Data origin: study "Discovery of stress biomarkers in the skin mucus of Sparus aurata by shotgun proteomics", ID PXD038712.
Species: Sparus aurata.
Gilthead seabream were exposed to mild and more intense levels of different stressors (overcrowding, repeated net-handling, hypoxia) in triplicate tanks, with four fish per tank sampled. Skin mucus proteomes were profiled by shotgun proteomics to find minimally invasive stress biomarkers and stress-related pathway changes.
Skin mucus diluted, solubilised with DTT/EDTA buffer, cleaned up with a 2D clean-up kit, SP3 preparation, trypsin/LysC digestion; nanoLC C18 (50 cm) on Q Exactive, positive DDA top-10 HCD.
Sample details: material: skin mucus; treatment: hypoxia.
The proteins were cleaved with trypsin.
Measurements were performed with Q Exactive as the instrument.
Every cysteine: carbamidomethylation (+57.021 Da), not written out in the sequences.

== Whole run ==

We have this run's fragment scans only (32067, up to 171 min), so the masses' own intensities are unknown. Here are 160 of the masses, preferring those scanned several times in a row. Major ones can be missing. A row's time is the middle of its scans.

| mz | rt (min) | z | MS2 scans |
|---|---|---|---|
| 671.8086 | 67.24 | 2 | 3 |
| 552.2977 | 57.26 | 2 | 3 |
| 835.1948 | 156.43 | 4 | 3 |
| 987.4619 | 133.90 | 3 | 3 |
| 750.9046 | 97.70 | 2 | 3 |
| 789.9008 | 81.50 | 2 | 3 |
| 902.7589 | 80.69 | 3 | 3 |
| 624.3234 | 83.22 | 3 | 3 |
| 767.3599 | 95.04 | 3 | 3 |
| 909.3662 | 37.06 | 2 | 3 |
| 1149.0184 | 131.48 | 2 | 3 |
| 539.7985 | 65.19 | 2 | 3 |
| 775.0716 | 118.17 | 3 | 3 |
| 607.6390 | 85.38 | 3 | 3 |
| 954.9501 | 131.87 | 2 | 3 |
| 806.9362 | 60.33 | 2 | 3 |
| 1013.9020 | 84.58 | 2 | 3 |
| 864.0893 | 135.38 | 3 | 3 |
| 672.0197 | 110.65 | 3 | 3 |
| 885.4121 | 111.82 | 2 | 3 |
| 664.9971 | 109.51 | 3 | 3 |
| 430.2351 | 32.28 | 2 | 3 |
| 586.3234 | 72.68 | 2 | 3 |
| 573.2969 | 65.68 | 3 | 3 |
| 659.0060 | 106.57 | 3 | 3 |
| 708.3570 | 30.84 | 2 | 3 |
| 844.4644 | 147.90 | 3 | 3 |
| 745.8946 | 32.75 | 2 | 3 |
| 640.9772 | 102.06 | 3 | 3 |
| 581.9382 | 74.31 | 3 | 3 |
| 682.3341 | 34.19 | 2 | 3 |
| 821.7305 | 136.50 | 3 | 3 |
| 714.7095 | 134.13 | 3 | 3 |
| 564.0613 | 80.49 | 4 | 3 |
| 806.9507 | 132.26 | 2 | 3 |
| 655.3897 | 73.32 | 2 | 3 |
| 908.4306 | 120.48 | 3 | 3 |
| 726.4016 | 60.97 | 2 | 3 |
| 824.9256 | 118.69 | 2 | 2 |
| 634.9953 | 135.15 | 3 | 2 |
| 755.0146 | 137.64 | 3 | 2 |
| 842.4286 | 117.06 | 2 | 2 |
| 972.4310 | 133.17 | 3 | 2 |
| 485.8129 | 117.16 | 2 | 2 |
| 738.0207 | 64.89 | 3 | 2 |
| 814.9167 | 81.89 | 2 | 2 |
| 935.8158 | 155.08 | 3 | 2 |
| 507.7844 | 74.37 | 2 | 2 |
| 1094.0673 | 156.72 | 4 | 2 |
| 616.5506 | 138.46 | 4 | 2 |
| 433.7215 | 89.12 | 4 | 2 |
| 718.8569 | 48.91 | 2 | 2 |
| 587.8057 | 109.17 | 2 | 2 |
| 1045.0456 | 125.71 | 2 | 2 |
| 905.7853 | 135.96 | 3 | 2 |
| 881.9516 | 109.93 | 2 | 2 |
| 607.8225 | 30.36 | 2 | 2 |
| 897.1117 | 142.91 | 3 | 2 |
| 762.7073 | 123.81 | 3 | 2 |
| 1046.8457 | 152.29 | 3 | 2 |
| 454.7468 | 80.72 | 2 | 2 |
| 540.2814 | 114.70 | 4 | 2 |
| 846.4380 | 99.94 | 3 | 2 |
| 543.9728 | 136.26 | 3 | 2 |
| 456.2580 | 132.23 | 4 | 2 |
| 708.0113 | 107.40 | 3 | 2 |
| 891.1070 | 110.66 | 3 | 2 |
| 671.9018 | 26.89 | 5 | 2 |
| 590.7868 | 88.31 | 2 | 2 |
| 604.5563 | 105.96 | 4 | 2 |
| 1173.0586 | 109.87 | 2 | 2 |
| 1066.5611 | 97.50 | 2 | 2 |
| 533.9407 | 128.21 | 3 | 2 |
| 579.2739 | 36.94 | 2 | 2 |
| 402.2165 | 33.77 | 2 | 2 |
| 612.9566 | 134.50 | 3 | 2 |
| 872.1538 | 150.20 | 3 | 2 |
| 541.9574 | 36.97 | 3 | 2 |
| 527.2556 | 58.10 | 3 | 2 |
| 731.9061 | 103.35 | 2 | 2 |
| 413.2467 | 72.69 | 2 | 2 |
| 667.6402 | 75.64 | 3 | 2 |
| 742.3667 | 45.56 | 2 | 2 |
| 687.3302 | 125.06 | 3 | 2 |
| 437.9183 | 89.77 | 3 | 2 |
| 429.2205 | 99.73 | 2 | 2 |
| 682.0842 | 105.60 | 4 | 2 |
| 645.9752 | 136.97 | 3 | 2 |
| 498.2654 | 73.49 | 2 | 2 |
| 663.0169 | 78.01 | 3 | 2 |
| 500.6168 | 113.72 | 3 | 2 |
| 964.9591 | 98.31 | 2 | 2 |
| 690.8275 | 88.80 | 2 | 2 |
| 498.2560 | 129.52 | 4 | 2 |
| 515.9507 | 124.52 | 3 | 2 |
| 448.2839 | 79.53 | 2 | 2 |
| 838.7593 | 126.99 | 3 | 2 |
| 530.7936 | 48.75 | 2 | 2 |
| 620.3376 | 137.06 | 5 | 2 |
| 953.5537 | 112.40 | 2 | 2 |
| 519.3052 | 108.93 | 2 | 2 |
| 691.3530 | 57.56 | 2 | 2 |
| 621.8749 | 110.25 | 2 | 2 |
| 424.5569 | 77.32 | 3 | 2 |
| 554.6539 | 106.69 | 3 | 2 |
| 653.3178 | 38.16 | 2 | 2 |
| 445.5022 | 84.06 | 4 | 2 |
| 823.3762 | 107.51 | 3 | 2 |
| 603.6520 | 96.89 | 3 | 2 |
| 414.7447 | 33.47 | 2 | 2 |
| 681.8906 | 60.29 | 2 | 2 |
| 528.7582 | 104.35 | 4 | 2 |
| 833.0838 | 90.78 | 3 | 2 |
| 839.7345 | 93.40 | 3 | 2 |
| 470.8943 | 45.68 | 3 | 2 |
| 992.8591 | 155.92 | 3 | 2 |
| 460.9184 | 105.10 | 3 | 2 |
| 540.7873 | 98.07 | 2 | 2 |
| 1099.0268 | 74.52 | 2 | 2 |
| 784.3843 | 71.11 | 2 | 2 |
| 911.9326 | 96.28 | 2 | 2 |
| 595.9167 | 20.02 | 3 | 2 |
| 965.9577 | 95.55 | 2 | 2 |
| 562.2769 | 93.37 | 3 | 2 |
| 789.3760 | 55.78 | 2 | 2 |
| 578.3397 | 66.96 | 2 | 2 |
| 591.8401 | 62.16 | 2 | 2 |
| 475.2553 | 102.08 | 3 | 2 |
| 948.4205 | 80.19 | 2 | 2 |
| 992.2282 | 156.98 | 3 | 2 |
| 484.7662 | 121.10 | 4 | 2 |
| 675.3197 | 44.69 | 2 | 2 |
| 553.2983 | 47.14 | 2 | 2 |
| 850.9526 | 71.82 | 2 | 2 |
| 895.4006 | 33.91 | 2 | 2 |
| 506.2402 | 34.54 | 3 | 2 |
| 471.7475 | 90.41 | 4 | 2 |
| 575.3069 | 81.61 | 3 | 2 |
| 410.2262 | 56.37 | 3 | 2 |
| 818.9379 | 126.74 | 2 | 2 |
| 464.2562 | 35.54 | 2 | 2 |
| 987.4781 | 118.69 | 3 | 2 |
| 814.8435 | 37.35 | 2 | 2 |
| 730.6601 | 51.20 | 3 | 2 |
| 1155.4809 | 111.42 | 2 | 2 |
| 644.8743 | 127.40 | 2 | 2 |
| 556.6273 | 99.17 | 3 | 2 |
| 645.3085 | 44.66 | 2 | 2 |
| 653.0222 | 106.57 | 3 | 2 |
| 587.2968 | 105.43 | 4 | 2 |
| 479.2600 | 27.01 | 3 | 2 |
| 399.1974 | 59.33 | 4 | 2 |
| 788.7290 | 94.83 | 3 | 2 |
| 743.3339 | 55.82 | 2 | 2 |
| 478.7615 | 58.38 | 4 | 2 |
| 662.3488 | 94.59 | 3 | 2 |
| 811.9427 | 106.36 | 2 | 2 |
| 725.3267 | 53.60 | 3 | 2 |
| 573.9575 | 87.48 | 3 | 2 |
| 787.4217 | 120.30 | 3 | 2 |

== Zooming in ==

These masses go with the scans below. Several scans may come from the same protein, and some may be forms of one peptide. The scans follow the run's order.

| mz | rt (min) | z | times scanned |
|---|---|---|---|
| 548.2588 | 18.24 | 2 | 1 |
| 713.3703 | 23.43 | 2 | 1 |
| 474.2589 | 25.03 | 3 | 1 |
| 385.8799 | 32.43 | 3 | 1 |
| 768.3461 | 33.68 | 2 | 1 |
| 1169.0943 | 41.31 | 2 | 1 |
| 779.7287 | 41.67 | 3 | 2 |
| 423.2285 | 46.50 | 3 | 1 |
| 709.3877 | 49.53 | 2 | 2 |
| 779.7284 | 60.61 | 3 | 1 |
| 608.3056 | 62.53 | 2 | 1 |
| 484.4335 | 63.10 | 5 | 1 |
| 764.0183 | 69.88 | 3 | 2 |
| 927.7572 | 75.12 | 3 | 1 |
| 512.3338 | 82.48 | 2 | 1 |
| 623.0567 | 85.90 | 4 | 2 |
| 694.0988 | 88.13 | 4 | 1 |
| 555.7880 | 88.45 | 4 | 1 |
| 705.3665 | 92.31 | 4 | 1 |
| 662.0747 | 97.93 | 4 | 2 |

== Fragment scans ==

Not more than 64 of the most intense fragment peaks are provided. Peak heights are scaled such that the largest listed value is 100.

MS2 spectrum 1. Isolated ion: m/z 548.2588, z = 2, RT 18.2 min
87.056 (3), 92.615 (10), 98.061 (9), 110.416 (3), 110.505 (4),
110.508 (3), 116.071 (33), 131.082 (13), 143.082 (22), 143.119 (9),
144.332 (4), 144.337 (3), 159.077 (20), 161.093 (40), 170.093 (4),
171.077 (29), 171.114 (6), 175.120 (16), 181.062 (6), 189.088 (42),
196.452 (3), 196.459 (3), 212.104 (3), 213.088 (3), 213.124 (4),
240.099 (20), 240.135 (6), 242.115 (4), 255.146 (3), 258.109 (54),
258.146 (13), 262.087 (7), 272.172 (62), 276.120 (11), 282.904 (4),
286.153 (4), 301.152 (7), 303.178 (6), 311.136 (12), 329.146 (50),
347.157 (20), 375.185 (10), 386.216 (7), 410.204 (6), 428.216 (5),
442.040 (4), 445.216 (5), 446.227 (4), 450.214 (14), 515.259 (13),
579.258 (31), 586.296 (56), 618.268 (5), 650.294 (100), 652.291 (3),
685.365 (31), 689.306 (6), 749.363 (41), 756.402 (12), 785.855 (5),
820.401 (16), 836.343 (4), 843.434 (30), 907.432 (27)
Sequence: STSAVAEM[Oxidation]QR
Confidence: 0.99
Could also be: nothing close
Peak annotations: y1 175.120, y2 303.178, y3 450.214, y4 579.258, y5 650.294, y6 749.363, y6^2 375.185, y7 820.401, y8 907.432, b2 189.088, b3 276.120, b4 347.157, b5 446.227, y2-17 286.153, y3-64 386.216, y4-64 515.259, y5-64 586.296, y6-64 685.365, y7-64 756.402, y8-64 843.434, y8-18^2 445.216, b2-18 171.077, b3-18 258.109, b4-18 329.146, b5-18 428.216, a2 161.093, int. SA-28 131.082, int. AV-28 143.119, int. SA 159.077, int. AV 171.114, int. SAV-18 240.135, int. SAV 258.146

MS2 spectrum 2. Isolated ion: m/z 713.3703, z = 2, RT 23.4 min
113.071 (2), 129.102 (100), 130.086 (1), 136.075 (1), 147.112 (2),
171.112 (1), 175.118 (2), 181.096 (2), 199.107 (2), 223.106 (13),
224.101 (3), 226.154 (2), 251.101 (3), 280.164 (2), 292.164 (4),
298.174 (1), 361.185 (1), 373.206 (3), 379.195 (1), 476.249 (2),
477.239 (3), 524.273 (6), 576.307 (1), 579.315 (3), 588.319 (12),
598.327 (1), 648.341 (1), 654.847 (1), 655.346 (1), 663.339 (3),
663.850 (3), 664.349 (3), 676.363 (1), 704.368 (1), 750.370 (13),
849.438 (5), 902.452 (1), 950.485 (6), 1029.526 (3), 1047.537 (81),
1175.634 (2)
Sequence: SYKPTVSSVSQSR
Confidence: 0.99
Could also be: nothing close
Peak annotations: y1 175.118, y4 477.239, y5 576.307, y6 663.339, y7 750.370, y8 849.438, y9 950.485, y10 1047.537, y10^2 524.273, y11 1175.634, y11^2 588.319, b2 251.101, b3 379.195, b4 476.249, b6 676.363, y10-18 1029.526, y11-18^2 579.315, b3-18 361.185, a2 223.106, parent-18^2 704.368, int. PT-28 171.112, int. PT-18 181.096, int. PT 199.107, int. KP 226.154, int. PTV-18 280.164, int. YK 292.164, int. PTV 298.174, int. VSSV 373.206, immonium Y 136.075

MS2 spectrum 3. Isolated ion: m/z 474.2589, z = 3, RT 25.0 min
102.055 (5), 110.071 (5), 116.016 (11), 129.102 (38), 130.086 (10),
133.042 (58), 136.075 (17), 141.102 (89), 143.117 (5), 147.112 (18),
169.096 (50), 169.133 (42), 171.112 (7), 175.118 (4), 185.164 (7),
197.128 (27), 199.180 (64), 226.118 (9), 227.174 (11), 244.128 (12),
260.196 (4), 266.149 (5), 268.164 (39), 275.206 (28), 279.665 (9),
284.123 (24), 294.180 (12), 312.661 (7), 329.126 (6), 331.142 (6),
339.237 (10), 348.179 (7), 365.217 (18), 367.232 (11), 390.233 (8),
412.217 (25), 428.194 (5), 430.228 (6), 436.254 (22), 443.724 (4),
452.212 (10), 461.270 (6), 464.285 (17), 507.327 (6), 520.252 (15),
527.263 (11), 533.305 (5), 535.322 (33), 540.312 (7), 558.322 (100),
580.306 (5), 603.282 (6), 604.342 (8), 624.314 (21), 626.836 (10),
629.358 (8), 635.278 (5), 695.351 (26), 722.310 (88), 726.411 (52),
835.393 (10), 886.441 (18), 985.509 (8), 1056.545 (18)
Sequence: APPVAVCPAPADKK
Confidence: 0.98
Could also be: nothing close
Peak annotations: y1 147.112, y2 275.206, y3 390.233, y4 461.270, y5 558.322, y5^2 279.665, y6 629.358, y7 726.411, y8 886.441, y8^2 443.724, y9 985.509, y10 1056.545, y12^2 626.836, b2 169.096, b3 266.149, b4 365.217, b5 436.254, b6 535.322, b7 695.351, y1-18 129.102, y1-17 130.086, y5-18 540.312, a2 141.102, a6 507.327, int. VA-28 143.117, int. PV-28 169.133, int. VA 171.112, int. PV 197.128, int. DK 244.128, int. PVA 268.164, int. PAD 284.123, int. PPV 294.180, int. CPA 329.126, int. AVC 331.142, int. PVAV 367.232, int. PADK 412.217, int. AVCP 428.194, int. PAPAD 452.212, int. PPVAV 464.285, int. PVAVC 527.263, int. PAPADK 580.306, int. PPVAVC 624.314, immonium C(cam) 133.042

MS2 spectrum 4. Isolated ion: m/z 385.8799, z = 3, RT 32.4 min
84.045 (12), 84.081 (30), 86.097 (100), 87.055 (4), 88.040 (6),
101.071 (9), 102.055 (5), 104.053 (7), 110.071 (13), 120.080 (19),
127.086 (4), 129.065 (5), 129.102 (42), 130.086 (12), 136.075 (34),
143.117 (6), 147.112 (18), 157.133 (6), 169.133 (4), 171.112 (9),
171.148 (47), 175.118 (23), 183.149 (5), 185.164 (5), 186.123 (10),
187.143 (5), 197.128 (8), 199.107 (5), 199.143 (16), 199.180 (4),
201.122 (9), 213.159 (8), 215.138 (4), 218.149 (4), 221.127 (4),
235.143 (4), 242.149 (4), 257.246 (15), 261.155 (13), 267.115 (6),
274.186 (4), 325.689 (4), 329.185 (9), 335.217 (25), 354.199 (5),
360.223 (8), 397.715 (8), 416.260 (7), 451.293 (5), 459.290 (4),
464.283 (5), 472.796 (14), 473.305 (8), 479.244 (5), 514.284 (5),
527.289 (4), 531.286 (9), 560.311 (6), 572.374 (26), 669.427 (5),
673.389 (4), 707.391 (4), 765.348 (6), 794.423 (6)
Sequence: VVYSGPHLQR
Confidence: 0.98
Could also be: nothing close
Peak annotations: y1 175.118, y3 416.260, y5^2 325.689, y6 707.391, y6^2 354.199, y7 794.423, y7^2 397.715, y8^2 479.244, b2 199.143, a2 171.148, immonium Q-17 84.045, immonium L/I 86.097, immonium Q 101.071, immonium H 110.071, immonium Y 136.075

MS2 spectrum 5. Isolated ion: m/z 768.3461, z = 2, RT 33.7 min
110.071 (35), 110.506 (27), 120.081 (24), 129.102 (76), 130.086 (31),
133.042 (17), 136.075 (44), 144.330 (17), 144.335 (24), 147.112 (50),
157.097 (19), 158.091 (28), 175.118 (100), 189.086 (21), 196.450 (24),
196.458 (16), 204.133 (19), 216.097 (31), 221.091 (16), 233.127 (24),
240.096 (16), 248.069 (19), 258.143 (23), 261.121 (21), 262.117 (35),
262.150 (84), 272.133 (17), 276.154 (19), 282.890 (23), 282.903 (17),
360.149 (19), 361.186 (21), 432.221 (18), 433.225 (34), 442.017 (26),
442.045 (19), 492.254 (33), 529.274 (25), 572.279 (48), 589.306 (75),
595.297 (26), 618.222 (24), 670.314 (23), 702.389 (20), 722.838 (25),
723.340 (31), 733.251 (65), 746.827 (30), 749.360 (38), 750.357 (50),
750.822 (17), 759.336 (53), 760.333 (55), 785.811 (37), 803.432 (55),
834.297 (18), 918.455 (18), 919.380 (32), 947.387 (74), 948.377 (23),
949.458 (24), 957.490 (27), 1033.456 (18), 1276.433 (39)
Sequence: CGERDDTLPPGYR
Confidence: 0.99
Could also be: nothing close
Peak annotations: y1 175.118, y4 492.254, y5 589.306, y6 702.389, y7 803.432, y8 918.455, y10^2 595.297, b5 618.222, b6 733.251, b7 834.297, b8 947.387, y1-17 158.091, y5-17 572.279, a1 133.042, parent-18^2 759.336, immonium Y 136.075

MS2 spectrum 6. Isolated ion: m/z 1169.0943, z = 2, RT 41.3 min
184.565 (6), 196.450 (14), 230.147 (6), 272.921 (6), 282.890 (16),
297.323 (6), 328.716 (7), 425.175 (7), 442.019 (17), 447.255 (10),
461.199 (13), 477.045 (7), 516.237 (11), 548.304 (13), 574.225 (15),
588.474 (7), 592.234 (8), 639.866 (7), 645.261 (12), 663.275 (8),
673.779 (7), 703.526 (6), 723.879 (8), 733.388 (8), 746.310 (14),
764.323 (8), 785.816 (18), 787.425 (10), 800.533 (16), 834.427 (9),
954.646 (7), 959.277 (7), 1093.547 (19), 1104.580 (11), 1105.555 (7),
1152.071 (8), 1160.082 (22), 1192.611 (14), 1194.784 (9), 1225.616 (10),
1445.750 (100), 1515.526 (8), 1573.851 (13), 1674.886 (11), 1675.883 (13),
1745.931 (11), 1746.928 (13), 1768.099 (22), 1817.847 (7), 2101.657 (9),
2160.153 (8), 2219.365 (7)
Sequence: ASSGSAMATKPGVVSTATGGATGSGVK
Confidence: 0.90
Could also be: nothing close
Peak annotations: y5 447.255, y6 548.304, y9 733.388, y10 834.427, y13 1093.547, y14 1192.611, y17 1445.750, y18 1573.851, y18^2 787.425, y19 1674.886, y20 1745.931, b6 461.199, b7 592.234, b8 663.275, b9 764.323, b7-18 574.225, b8-18 645.261, b9-18 746.310, parent-18^2 1160.082, int. TK 230.147, y19 iso1 1675.883, y20 iso1 1746.928

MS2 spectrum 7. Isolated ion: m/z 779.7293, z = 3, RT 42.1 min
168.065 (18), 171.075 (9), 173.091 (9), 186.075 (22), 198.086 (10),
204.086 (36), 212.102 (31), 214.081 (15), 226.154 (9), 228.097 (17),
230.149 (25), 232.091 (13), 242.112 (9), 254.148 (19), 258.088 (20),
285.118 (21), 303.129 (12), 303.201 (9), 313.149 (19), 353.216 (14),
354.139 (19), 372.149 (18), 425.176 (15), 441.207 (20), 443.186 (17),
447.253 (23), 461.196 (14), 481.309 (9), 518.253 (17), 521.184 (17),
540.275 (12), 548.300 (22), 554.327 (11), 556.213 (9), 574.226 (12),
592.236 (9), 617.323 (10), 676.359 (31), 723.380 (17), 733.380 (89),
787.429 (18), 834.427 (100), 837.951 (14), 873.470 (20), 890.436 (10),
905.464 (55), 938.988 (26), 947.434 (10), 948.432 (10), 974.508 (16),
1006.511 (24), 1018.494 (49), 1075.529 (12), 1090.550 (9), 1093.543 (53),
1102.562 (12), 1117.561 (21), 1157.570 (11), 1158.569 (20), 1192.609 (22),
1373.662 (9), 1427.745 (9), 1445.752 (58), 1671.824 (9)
Same neutral mass as scan 6, in a different charge state. Shared peaks include scan 6's y5, y6, y9, y10, y13, y14, y17 and y18^2.
Sequence: ASSGSAMATKPGVVSTATGGATGSGVK
Confidence: 0.99
Could also be: nothing close
Peak annotations: y3 303.201, y5 447.253, y6 548.300, y8 676.359, y9 733.380, y10 834.427, y11 905.464, y12 1006.511, y13 1093.543, y14 1192.609, y17 1445.752, y17^2 723.380, y18^2 787.429, y19^2 837.951, y20^2 873.470, y21^2 938.988, y22^2 974.508, b4 303.129, b6 461.196, b7 592.236, y13-18 1075.529, y17-18 1427.745, b3-18 228.097, b4-18 285.118, b5-18 372.149, b6-18 443.186, b7-18 574.226, int. AT 173.091, int. SSG-18 214.081, int. KP 226.154, int. TK 230.149, int. SSG 232.091, int. PGV 254.148, int. PGVV 353.216

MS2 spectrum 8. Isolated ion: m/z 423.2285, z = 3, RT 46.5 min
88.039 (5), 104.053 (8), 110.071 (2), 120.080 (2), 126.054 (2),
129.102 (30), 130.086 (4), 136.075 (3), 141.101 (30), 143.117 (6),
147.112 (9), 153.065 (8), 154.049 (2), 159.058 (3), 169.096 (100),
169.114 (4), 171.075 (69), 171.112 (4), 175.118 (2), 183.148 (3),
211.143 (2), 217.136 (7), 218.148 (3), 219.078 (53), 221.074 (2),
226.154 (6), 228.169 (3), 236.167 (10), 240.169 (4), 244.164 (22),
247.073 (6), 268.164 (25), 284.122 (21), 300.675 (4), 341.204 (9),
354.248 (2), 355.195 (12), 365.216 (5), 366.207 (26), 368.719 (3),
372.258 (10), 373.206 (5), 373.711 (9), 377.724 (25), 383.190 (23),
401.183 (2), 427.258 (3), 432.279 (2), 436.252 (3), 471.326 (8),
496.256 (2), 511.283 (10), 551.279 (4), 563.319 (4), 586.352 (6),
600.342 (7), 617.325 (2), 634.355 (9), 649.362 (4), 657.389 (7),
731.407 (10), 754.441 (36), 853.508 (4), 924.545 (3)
Sequence: DMPAVPADVKPK
Confidence: 0.99
Could also be: nothing close
Peak annotations: y1 147.112, y2 244.164, y3 372.258, y4 471.326, y4^2 236.167, y5 586.352, y6 657.389, y7 754.441, y7^2 377.724, y8 853.508, y8^2 427.258, y9 924.545, y10^3 341.204, b2 247.073, y1-18 129.102, y1-17 130.086, y2-18 226.154, y3-18 354.248, y7-18^2 368.719, a1 88.039, a2 219.078, int. PAV 268.164, int. PAD 284.122, int. PAVP 365.216, int. VPAD 383.190, int. PAVPA 436.252, int. PADVK 511.283, int. PAVPAD 551.279, immonium M 104.053

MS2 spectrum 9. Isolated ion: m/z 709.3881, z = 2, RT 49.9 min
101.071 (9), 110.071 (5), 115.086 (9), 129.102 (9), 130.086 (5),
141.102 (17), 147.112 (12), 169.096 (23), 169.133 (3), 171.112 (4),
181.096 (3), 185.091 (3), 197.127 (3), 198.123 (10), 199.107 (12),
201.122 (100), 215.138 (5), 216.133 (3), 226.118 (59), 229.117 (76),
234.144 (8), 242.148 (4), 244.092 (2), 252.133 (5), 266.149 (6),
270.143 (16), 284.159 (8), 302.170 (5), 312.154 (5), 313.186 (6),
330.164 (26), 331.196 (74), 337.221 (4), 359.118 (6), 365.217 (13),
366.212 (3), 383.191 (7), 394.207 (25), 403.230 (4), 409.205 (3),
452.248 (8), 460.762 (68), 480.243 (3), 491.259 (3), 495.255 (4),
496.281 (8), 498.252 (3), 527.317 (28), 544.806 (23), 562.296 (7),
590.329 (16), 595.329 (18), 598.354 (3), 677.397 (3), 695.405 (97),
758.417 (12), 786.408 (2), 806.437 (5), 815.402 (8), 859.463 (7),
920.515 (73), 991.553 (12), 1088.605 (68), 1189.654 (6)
Sequence: DITPAPQPAPVPSK
Confidence: 0.99
Could also be: nothing close
Peak annotations: y1 147.112, y2 234.144, y3 331.196, y5 527.317, y6 598.354, y7 695.405, y9 920.515, y9^2 460.762, y10 991.553, y10^2 496.281, y11 1088.605, y11^2 544.806, y12 1189.654, y12^2 595.329, b2 229.117, b3 330.164, b5 498.252, y1-18 129.102, y1-17 130.086, y2-18 216.133, y3-18 313.186, y7-18 677.397, y8-17 806.437, y8-18^2 403.230, y9-17^2 452.248, b3-18 312.154, b4-18 409.205, b5-18 480.243, a2 201.122, a3 302.170, int. PA-28 141.102, int. PA 169.096, int. PV-28 169.133, int. TP-28 171.112, int. TP-18 181.096, int. PS 185.091, int. PV 197.127, int. PQ-28 198.123, int. TP 199.107, int. IT 215.138, int. PQ 226.118, int. TPA-18 252.133, int. PAP 266.149, int. TPA 270.143, int. VPS 284.159, int. PAPV 365.217, int. PAPQ 394.207, int. PAPQP 491.259, int. PAPQPA 562.296, int. PQPAPV 590.329, immonium Q 101.071

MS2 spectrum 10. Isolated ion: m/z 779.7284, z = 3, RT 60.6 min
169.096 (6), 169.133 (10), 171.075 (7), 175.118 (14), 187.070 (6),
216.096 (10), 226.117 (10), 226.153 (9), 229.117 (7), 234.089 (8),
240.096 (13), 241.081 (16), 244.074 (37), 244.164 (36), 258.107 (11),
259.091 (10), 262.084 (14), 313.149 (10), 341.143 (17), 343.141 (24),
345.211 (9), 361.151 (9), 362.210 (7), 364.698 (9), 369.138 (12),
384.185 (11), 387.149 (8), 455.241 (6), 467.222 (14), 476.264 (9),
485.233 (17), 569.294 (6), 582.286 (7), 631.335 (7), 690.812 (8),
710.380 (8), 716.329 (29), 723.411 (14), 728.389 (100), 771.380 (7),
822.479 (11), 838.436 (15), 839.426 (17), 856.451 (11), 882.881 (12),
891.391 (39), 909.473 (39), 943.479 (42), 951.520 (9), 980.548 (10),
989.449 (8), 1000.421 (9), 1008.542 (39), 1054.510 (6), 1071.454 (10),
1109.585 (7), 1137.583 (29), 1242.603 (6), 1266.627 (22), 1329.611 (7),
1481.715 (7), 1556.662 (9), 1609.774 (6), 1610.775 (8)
Sequence: DAPALRDVAVEEQSQPSQATPK
Confidence: 0.95
Could also be: nothing close
Peak annotations: y2 244.164, y3 345.211, y6 631.335, y7 728.389, y7^2 364.698, y8 856.451, y9 943.479, y12 1329.611, b2 187.070, b8 838.436, b9 909.473, b9^2 455.241, b10 1008.542, b11 1137.583, b11^2 569.294, b12 1266.627, b14 1481.715, b15 1609.774, y2-18 226.153, y7-18 710.380, y8-17 839.426, y10-17 1054.510, a10 980.548, a11 1109.585, int. AP 169.096, int. QS 216.096, int. QP 226.117, int. VE 229.117, int. EQ-18 240.096, int. EE-18 241.081, int. EQ 258.107, int. EE 259.091, int. SQP 313.149, int. EEQ-18 369.138, int. PSQA 384.185, int. EEQ 387.149, int. PSQAT 485.233, int. PSQATP 582.286, b15 iso1 1610.775

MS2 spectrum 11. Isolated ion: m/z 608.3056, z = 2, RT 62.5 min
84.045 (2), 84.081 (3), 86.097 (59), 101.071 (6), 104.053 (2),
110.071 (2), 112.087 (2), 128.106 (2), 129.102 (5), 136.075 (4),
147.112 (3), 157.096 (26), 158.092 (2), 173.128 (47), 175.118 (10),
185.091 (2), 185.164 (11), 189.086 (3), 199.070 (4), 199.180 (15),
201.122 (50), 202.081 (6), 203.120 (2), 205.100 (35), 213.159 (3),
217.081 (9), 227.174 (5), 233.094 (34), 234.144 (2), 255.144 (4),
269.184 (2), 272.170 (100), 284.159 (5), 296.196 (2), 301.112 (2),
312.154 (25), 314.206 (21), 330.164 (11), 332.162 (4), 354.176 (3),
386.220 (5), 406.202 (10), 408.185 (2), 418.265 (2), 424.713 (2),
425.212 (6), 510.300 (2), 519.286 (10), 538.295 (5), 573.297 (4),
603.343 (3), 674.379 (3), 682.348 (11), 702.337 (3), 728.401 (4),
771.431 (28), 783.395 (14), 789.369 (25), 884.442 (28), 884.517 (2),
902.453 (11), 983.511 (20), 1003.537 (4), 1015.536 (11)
Sequence: TMVTTYLGSSR
Confidence: 0.99
Could also be: nothing close
Peak annotations: y1 175.118, y4 406.202, y5 519.286, y6 682.348, y7 783.395, y8 884.442, y9 983.511, b2 233.094, b3 332.162, y1-17 158.092, a2 205.100, immonium L/I 86.097, immonium M 104.053, immonium R-17 112.087, immonium Y 136.075
Further peaks fit a co-eluting peptide: DTIIPAGQAISK [z=2] - y1 147.112, b2 217.081, y2 234.144, b3 330.164, y4 418.265, y6 603.343, y7 674.379, y8 771.431, y9 884.517

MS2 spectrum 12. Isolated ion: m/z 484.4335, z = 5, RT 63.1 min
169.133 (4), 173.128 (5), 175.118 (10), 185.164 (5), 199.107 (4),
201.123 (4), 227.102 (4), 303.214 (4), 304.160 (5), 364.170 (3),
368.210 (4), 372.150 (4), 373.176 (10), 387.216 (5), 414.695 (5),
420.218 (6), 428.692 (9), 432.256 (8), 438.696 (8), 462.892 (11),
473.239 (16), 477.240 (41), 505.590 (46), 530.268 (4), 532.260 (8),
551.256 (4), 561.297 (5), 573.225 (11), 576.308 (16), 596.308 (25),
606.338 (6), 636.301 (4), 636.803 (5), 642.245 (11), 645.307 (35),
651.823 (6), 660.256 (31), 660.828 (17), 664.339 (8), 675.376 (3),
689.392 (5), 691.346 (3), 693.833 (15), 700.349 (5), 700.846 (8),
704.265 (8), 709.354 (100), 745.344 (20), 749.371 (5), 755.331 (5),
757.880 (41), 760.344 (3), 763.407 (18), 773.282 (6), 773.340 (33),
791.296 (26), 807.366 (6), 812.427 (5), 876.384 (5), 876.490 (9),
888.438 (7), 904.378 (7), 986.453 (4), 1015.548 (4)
Sequence: MGERDDSLPPEFRPTEEERK
Confidence: 0.99
Could also be: nothing close
Peak annotations: y2 303.214, y3 432.256, y4 561.297, y7 888.438, y9^2 596.308, y10^2 660.828, y11^2 709.354, y11^3 473.239, y12^2 757.880, y12^3 505.590, b6 704.265, b7 791.296, b8 904.378, y10-18^2 651.823, y11-18^2 700.349, y11-17^2 700.846, y12-17^2 749.371, b7-18 773.282, a8 876.384, int. SL-28 173.128, int. PT 199.107, int. SL 201.123, int. PE 227.102, int. PEFR 530.268

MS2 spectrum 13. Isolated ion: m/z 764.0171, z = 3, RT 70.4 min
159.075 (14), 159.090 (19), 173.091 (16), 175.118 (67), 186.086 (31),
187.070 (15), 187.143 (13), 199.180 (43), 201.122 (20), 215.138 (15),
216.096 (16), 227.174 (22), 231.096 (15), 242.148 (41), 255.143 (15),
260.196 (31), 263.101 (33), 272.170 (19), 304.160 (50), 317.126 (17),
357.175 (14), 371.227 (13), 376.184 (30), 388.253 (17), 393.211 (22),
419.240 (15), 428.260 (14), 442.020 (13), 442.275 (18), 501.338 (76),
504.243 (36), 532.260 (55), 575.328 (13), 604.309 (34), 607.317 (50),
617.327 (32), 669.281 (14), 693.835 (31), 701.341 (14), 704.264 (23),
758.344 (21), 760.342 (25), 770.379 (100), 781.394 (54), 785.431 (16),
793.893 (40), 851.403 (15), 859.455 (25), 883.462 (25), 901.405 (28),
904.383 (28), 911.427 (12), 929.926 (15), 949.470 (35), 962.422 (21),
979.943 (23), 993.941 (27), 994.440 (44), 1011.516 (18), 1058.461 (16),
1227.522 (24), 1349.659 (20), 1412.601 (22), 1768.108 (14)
Relative to scan 12, the neutral mass is about 128.10 Da lighter. The peaks in common include scan 12's b6 and b8. Shifted by that mass, divided by the ion's charge: scan 12's y2 to 175.118 (y1 here), y3 to 304.160 (y2 here), y7 to 760.342 (y6 here), y9^2 to 532.260 (y8^2 here), y12^2 to 693.835 (y11^2 here).
Sequence: MGERDDSLPPEFRPTEEER
Confidence: 0.90
Could also be: nothing close
Peak annotations: y1 175.118, y2 304.160, y6 760.342, y8^2 532.260, y11^2 693.835, y13^2 793.893, y14^2 851.403, b6 704.264, b8 904.383, b11 1227.522, b17^2 993.941, b18^2 1058.461, parent-17^3 758.344, b17^2 iso1 994.440

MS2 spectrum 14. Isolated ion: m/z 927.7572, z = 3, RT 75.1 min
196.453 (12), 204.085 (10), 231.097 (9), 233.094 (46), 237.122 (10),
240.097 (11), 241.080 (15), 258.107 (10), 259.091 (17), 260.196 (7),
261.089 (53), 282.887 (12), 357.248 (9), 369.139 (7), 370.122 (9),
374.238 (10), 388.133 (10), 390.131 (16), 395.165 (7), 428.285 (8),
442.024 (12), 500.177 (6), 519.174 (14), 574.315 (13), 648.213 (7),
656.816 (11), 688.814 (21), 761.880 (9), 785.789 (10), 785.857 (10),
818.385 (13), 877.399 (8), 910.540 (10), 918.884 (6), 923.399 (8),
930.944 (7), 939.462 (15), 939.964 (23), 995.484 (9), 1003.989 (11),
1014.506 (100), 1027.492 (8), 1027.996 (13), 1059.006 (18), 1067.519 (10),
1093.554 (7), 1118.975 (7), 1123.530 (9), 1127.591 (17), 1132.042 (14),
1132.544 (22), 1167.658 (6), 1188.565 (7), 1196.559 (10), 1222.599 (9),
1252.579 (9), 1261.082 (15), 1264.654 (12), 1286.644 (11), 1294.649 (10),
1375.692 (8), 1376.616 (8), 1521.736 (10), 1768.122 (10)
Sequence: MEEEEQQEQVEQHLPVEDEANIK
Confidence: 0.99
Could also be: nothing close
Peak annotations: y2 260.196, y3 374.238, y5 574.315, y7 818.385, y9 1014.506, y10 1127.591, y11 1264.654, y13 1521.736, y16^2 939.462, y18^2 1067.519, y19^2 1132.042, y20^2 1196.559, y21^2 1261.082, b2 261.089, b3 390.131, b4 519.174, b5 648.213, y12-17 1375.692, y16-17^2 930.944, y18-17^2 1059.006, y19-17^2 1123.530, y21-17^2 1252.579, a2 233.094, int. EE-28 231.097, int. EQ-18 240.097, int. EE-18 241.080, int. EQ 258.107, int. EE 259.091, int. EEE-18 370.122, int. EEE 388.133, int. EQH 395.165, y16^2 iso1 939.964, y19^2 iso1 1132.544

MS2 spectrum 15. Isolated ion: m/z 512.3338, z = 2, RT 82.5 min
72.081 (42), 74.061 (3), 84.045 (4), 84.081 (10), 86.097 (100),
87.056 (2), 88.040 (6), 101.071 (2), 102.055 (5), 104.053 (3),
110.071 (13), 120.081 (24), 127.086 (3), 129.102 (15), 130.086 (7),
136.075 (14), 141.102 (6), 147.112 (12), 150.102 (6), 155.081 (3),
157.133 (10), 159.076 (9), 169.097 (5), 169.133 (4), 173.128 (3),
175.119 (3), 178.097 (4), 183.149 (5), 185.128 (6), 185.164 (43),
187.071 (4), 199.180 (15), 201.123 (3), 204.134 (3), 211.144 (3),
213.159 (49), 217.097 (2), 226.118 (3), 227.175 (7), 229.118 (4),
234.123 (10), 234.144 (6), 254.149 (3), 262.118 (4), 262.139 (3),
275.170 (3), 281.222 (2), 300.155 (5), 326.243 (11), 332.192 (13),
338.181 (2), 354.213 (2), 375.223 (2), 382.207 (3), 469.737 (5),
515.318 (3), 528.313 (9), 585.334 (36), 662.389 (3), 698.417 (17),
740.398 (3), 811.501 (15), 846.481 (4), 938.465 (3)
Sequence: VLLIGPVGAGK
Confidence: 0.99
Could also be: nothing close
Peak annotations: y1 147.112, y2 204.134, y3 275.170, y4 332.192, y6 528.313, y7 585.334, y8 698.417, y9 811.501, b2 213.159, b3 326.243, y1-18 129.102, y1-17 130.086, a2 185.164, int. GP-28 127.086, int. GP 155.081, int. LL-28 199.180, int. LL 227.175, int. GPV 254.149, int. PVGAG 382.207, immonium V 72.081, immonium K-17 84.081, immonium L/I 86.097

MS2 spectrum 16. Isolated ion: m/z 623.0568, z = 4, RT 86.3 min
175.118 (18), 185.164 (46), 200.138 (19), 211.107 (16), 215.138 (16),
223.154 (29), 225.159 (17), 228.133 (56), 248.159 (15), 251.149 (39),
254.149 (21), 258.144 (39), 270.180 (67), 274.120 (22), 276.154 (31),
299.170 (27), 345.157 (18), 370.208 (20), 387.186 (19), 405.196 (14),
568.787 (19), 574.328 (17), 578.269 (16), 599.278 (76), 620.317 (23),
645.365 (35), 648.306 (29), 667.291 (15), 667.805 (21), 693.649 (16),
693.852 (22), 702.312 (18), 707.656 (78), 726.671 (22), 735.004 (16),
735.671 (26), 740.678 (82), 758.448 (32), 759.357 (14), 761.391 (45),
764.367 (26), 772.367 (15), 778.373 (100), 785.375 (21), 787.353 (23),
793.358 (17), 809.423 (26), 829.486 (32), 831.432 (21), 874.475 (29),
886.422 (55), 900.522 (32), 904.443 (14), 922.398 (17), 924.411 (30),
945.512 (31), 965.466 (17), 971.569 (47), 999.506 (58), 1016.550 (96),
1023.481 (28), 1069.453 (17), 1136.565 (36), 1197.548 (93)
Sequence: GVLVGERDDTIHPNYRFDEEK
Confidence: 0.90
Could also be: nothing close
Peak annotations: y2 276.154, y3 405.196, y5 667.291, y9 1197.548, y9^2 599.278, y10^2 667.805, y17^3 707.656, y18^3 740.678, y19^3 778.373, b3 270.180, y2-18 258.144, y3-18 387.186, int. PNYRFD 793.358

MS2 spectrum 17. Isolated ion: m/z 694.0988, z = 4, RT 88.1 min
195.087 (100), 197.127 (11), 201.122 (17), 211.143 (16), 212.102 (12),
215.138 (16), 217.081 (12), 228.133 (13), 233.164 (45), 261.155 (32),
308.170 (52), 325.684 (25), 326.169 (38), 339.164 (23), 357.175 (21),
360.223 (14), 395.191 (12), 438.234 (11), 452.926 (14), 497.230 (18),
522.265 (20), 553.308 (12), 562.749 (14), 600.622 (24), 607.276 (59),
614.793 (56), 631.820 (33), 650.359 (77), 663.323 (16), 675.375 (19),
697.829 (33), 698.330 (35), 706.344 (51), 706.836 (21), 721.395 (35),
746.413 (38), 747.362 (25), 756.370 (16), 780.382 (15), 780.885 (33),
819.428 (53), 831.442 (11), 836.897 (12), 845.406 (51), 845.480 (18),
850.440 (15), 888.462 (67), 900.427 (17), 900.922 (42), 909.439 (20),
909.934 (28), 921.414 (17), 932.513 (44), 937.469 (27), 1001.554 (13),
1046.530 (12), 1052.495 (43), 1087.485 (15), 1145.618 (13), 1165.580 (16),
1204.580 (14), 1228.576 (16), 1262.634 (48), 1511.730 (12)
Sequence: GHLPDRYQFNPSVPLDSEAPSYRK
Confidence: 0.99
Could also be: nothing close
Peak annotations: y4 553.308, y5 650.359, y5^2 325.684, y6 721.395, y7 850.440, y8 937.469, y9 1052.495, y10 1165.580, y11 1262.634, y11^2 631.820, b2 195.087, b3 308.170, b10 1228.576, b10^2 614.793, b11^2 663.323, b12^2 706.836, b13 1511.730, b13^2 756.370, b12-18^2 697.829, b13-18^2 747.362, int. VP 197.127, int. LP 211.143, int. NP 212.102, int. SE 217.081, int. LPD 326.169, b12-18^2 iso1 698.330

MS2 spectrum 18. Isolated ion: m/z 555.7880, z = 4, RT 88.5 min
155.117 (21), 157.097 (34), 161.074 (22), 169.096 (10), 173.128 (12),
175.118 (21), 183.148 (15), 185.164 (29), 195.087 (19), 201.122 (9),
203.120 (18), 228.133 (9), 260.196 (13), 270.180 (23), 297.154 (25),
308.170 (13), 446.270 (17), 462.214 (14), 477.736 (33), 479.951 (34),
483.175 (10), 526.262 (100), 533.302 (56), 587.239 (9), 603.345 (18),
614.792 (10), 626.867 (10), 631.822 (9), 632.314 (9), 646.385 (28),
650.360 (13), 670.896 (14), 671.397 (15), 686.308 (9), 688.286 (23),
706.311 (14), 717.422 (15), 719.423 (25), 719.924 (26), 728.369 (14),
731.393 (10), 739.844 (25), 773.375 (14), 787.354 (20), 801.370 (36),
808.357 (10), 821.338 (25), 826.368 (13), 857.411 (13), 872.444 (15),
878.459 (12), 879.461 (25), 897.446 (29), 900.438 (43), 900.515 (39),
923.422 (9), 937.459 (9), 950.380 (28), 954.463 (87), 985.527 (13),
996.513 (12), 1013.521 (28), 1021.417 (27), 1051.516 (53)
Sequence: GVLVGEREDTLPPEYRFDK
Confidence: 0.90
Could also be: nothing close
Peak annotations: y5 728.369, y6 857.411, y7 954.463, y7^2 477.736, y8 1051.516, y8^2 526.262, b2 157.097, b3 270.180, int. PEYRFD 808.357
Further peaks fit a co-eluting peptide: DRFSAEDEALSSIAR [z=3] - y1 175.118, y4 446.270, y5 533.302, y6 646.385, b6 706.311, y7 717.422, b7 821.338, b8 950.380, b9 1021.417

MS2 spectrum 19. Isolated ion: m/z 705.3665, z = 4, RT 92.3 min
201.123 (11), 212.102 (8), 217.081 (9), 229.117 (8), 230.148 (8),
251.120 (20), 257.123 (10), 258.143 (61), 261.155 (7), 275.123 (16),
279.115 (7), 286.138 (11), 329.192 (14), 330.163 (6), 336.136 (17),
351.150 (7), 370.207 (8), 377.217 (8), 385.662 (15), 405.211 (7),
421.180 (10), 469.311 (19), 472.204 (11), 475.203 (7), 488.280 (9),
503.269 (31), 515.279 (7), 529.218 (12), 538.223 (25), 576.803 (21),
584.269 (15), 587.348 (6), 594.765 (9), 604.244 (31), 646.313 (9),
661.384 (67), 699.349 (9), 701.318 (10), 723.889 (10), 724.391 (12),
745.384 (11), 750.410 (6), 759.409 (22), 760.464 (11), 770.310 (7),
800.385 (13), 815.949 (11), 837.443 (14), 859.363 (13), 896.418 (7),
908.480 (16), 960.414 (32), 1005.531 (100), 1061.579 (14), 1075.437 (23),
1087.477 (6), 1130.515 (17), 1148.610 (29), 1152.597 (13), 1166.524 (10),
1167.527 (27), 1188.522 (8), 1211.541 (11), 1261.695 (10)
Sequence: HHAEEPSATDLLAGQLSSDVVPTSTKK
Confidence: 0.90
Could also be: nothing close
Peak annotations: y6 661.384, y10 1061.579, y11 1148.610, y12 1261.695, y14^2 723.889, y15^2 759.409, y16^2 815.949, b2 275.123, b4 475.203, b5 604.244, b6^2 351.150, b8 859.363, b9 960.414, b10 1075.437, b10^2 538.223, b11 1188.522, b11^2 594.765, y15-18^2 750.410, b7-18^2 385.662, b8-18^2 421.180, b10-18^2 529.218, int. AGQ 257.123, int. PTS 286.138, int. TDL 330.163, int. LAGQ 370.207, int. PSATD 472.204, int. PTSTK 515.279, y14^2 iso1 724.391

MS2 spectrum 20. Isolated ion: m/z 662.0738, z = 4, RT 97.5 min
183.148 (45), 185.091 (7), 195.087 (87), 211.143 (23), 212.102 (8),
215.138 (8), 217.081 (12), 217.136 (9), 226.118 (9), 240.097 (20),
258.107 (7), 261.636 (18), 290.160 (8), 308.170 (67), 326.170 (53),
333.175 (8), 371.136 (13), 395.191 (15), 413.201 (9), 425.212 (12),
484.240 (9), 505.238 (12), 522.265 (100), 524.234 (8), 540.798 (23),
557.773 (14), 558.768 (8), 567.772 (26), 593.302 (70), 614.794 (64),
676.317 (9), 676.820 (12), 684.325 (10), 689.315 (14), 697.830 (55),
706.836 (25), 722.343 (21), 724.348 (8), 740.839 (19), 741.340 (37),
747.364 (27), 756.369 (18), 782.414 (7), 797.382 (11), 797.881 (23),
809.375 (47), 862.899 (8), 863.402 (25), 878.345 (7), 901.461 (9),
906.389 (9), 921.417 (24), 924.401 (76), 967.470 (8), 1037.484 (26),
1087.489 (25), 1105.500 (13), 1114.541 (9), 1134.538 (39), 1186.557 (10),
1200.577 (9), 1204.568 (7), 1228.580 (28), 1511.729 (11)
Compared with scan 17, this peptide measures about 128.10 Da lighter. Recurring here: scan 17's b2, b3, b10, b10^2, b12^2, b13 and b13^2. Moved by the same mass, divided by the ion's charge: scan 17's y4 to 425.212 (y3 here), y5 to 522.265 (y4 here), y5^2 to 261.636 (y4^2 here), y6 to 593.302 (y5 here), y7 to 722.343 (y6 here).
Sequence: GHLPDRYQFNPSVPLDSEAPSYR
Confidence: 0.99
Could also be: nothing close
Peak annotations: y3 425.212, y4 522.265, y4^2 261.636, y5 593.302, y6 722.343, y7 809.375, y8 924.401, y9 1037.484, y10 1134.538, y10^2 567.772, b2 195.087, b3 308.170, b8 967.470, b8^2 484.240, b9 1114.541, b9^2 557.773, b10 1228.580, b10^2 614.794, b12^2 706.836, b13 1511.729, b13^2 756.369, y4-17 505.238, y8-18 906.389, y10-18^2 558.768, b3-18 290.160, b12-18^2 697.830, b13-18^2 747.364, int. LP-28 183.148, int. PS 185.091, int. LP 211.143, int. NP 212.102, int. SE 217.081, int. LPD 326.170, int. PLDS 413.201

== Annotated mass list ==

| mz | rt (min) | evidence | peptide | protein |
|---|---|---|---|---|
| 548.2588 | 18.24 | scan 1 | STSAVAEM[Oxidation]QR | si:ch211-105c13.3 |
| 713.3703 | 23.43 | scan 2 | SYKPTVSSVSQSR | Interferon-induced protein 44-like (A0A671V4W5) |
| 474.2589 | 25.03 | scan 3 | APPVAVCPAPADKK | cast |
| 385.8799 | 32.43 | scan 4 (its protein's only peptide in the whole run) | VVYSGPHLQR | HYCC1 (rests on one peptide) |
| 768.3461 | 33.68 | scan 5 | CGERDDTLPPGYR | cast |
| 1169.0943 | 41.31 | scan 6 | ASSGSAMATKPGVVSTATGGATGSGVK | cast |
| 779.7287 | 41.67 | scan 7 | ASSGSAMATKPGVVSTATGGATGSGVK | cast |
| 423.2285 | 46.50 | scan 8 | DMPAVPADVKPK | cast |
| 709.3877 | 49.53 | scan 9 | DITPAPQPAPVPSK | cast |
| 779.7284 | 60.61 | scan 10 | DAPALRDVAVEEQSQPSQATPK | cast |
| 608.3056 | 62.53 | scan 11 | TMVTTYLGSSR | si:ch211-105c13.3 |
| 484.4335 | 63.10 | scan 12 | MGERDDSLPPEFRPTEEERK | cast |
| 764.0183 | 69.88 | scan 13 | MGERDDSLPPEFRPTEEER | cast |
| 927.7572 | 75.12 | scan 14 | MEEEEQQEQVEQHLPVEDEANIK | CAMSAP3 |
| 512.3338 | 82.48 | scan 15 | VLLIGPVGAGK | Interferon-induced protein 44-like (A0A671V4W5) |
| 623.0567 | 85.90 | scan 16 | GVLVGERDDTIHPNYRFDEEK | cast |
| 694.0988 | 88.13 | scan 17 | GHLPDRYQFNPSVPLDSEAPSYRK | Interferon-induced protein 44-like (A0A671V4W5) |
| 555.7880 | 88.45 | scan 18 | GVLVGEREDTLPPEYRFDK | cast |
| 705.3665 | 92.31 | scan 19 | HHAEEPSATDLLAGQLSSDVVPTSTKK | cast |
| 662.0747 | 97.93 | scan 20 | GHLPDRYQFNPSVPLDSEAPSYR | Interferon-induced protein 44-like (A0A671V4W5) |

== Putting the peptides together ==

- Scans 1 and 11: 2 peptides of Protein S100-A16-like (si:ch211-105c13.3, A0A671XBP9). These scans cover residues 7-17 and 44-53 of its 96 residues.
- Scans 2, 15, 17 and 20: 4 peptides of Interferon-induced protein 44-like (LOC115591089, A0A671V4W5). These scans cover residues 292-315 and 390-413 of its 552 residues.
- Scans 3, 5, 6, 7, 8, 9, 10, 12, 13, 16, 18 and 19: 11 peptides of Calpastatin (cast, A0A671UB59). These scans cover residues 13-34, 50-76, 261-273, 276-287, 422-442, 479-492, 766-784, 887-900, 916-935 and 1034-1060 of its 1064 residues.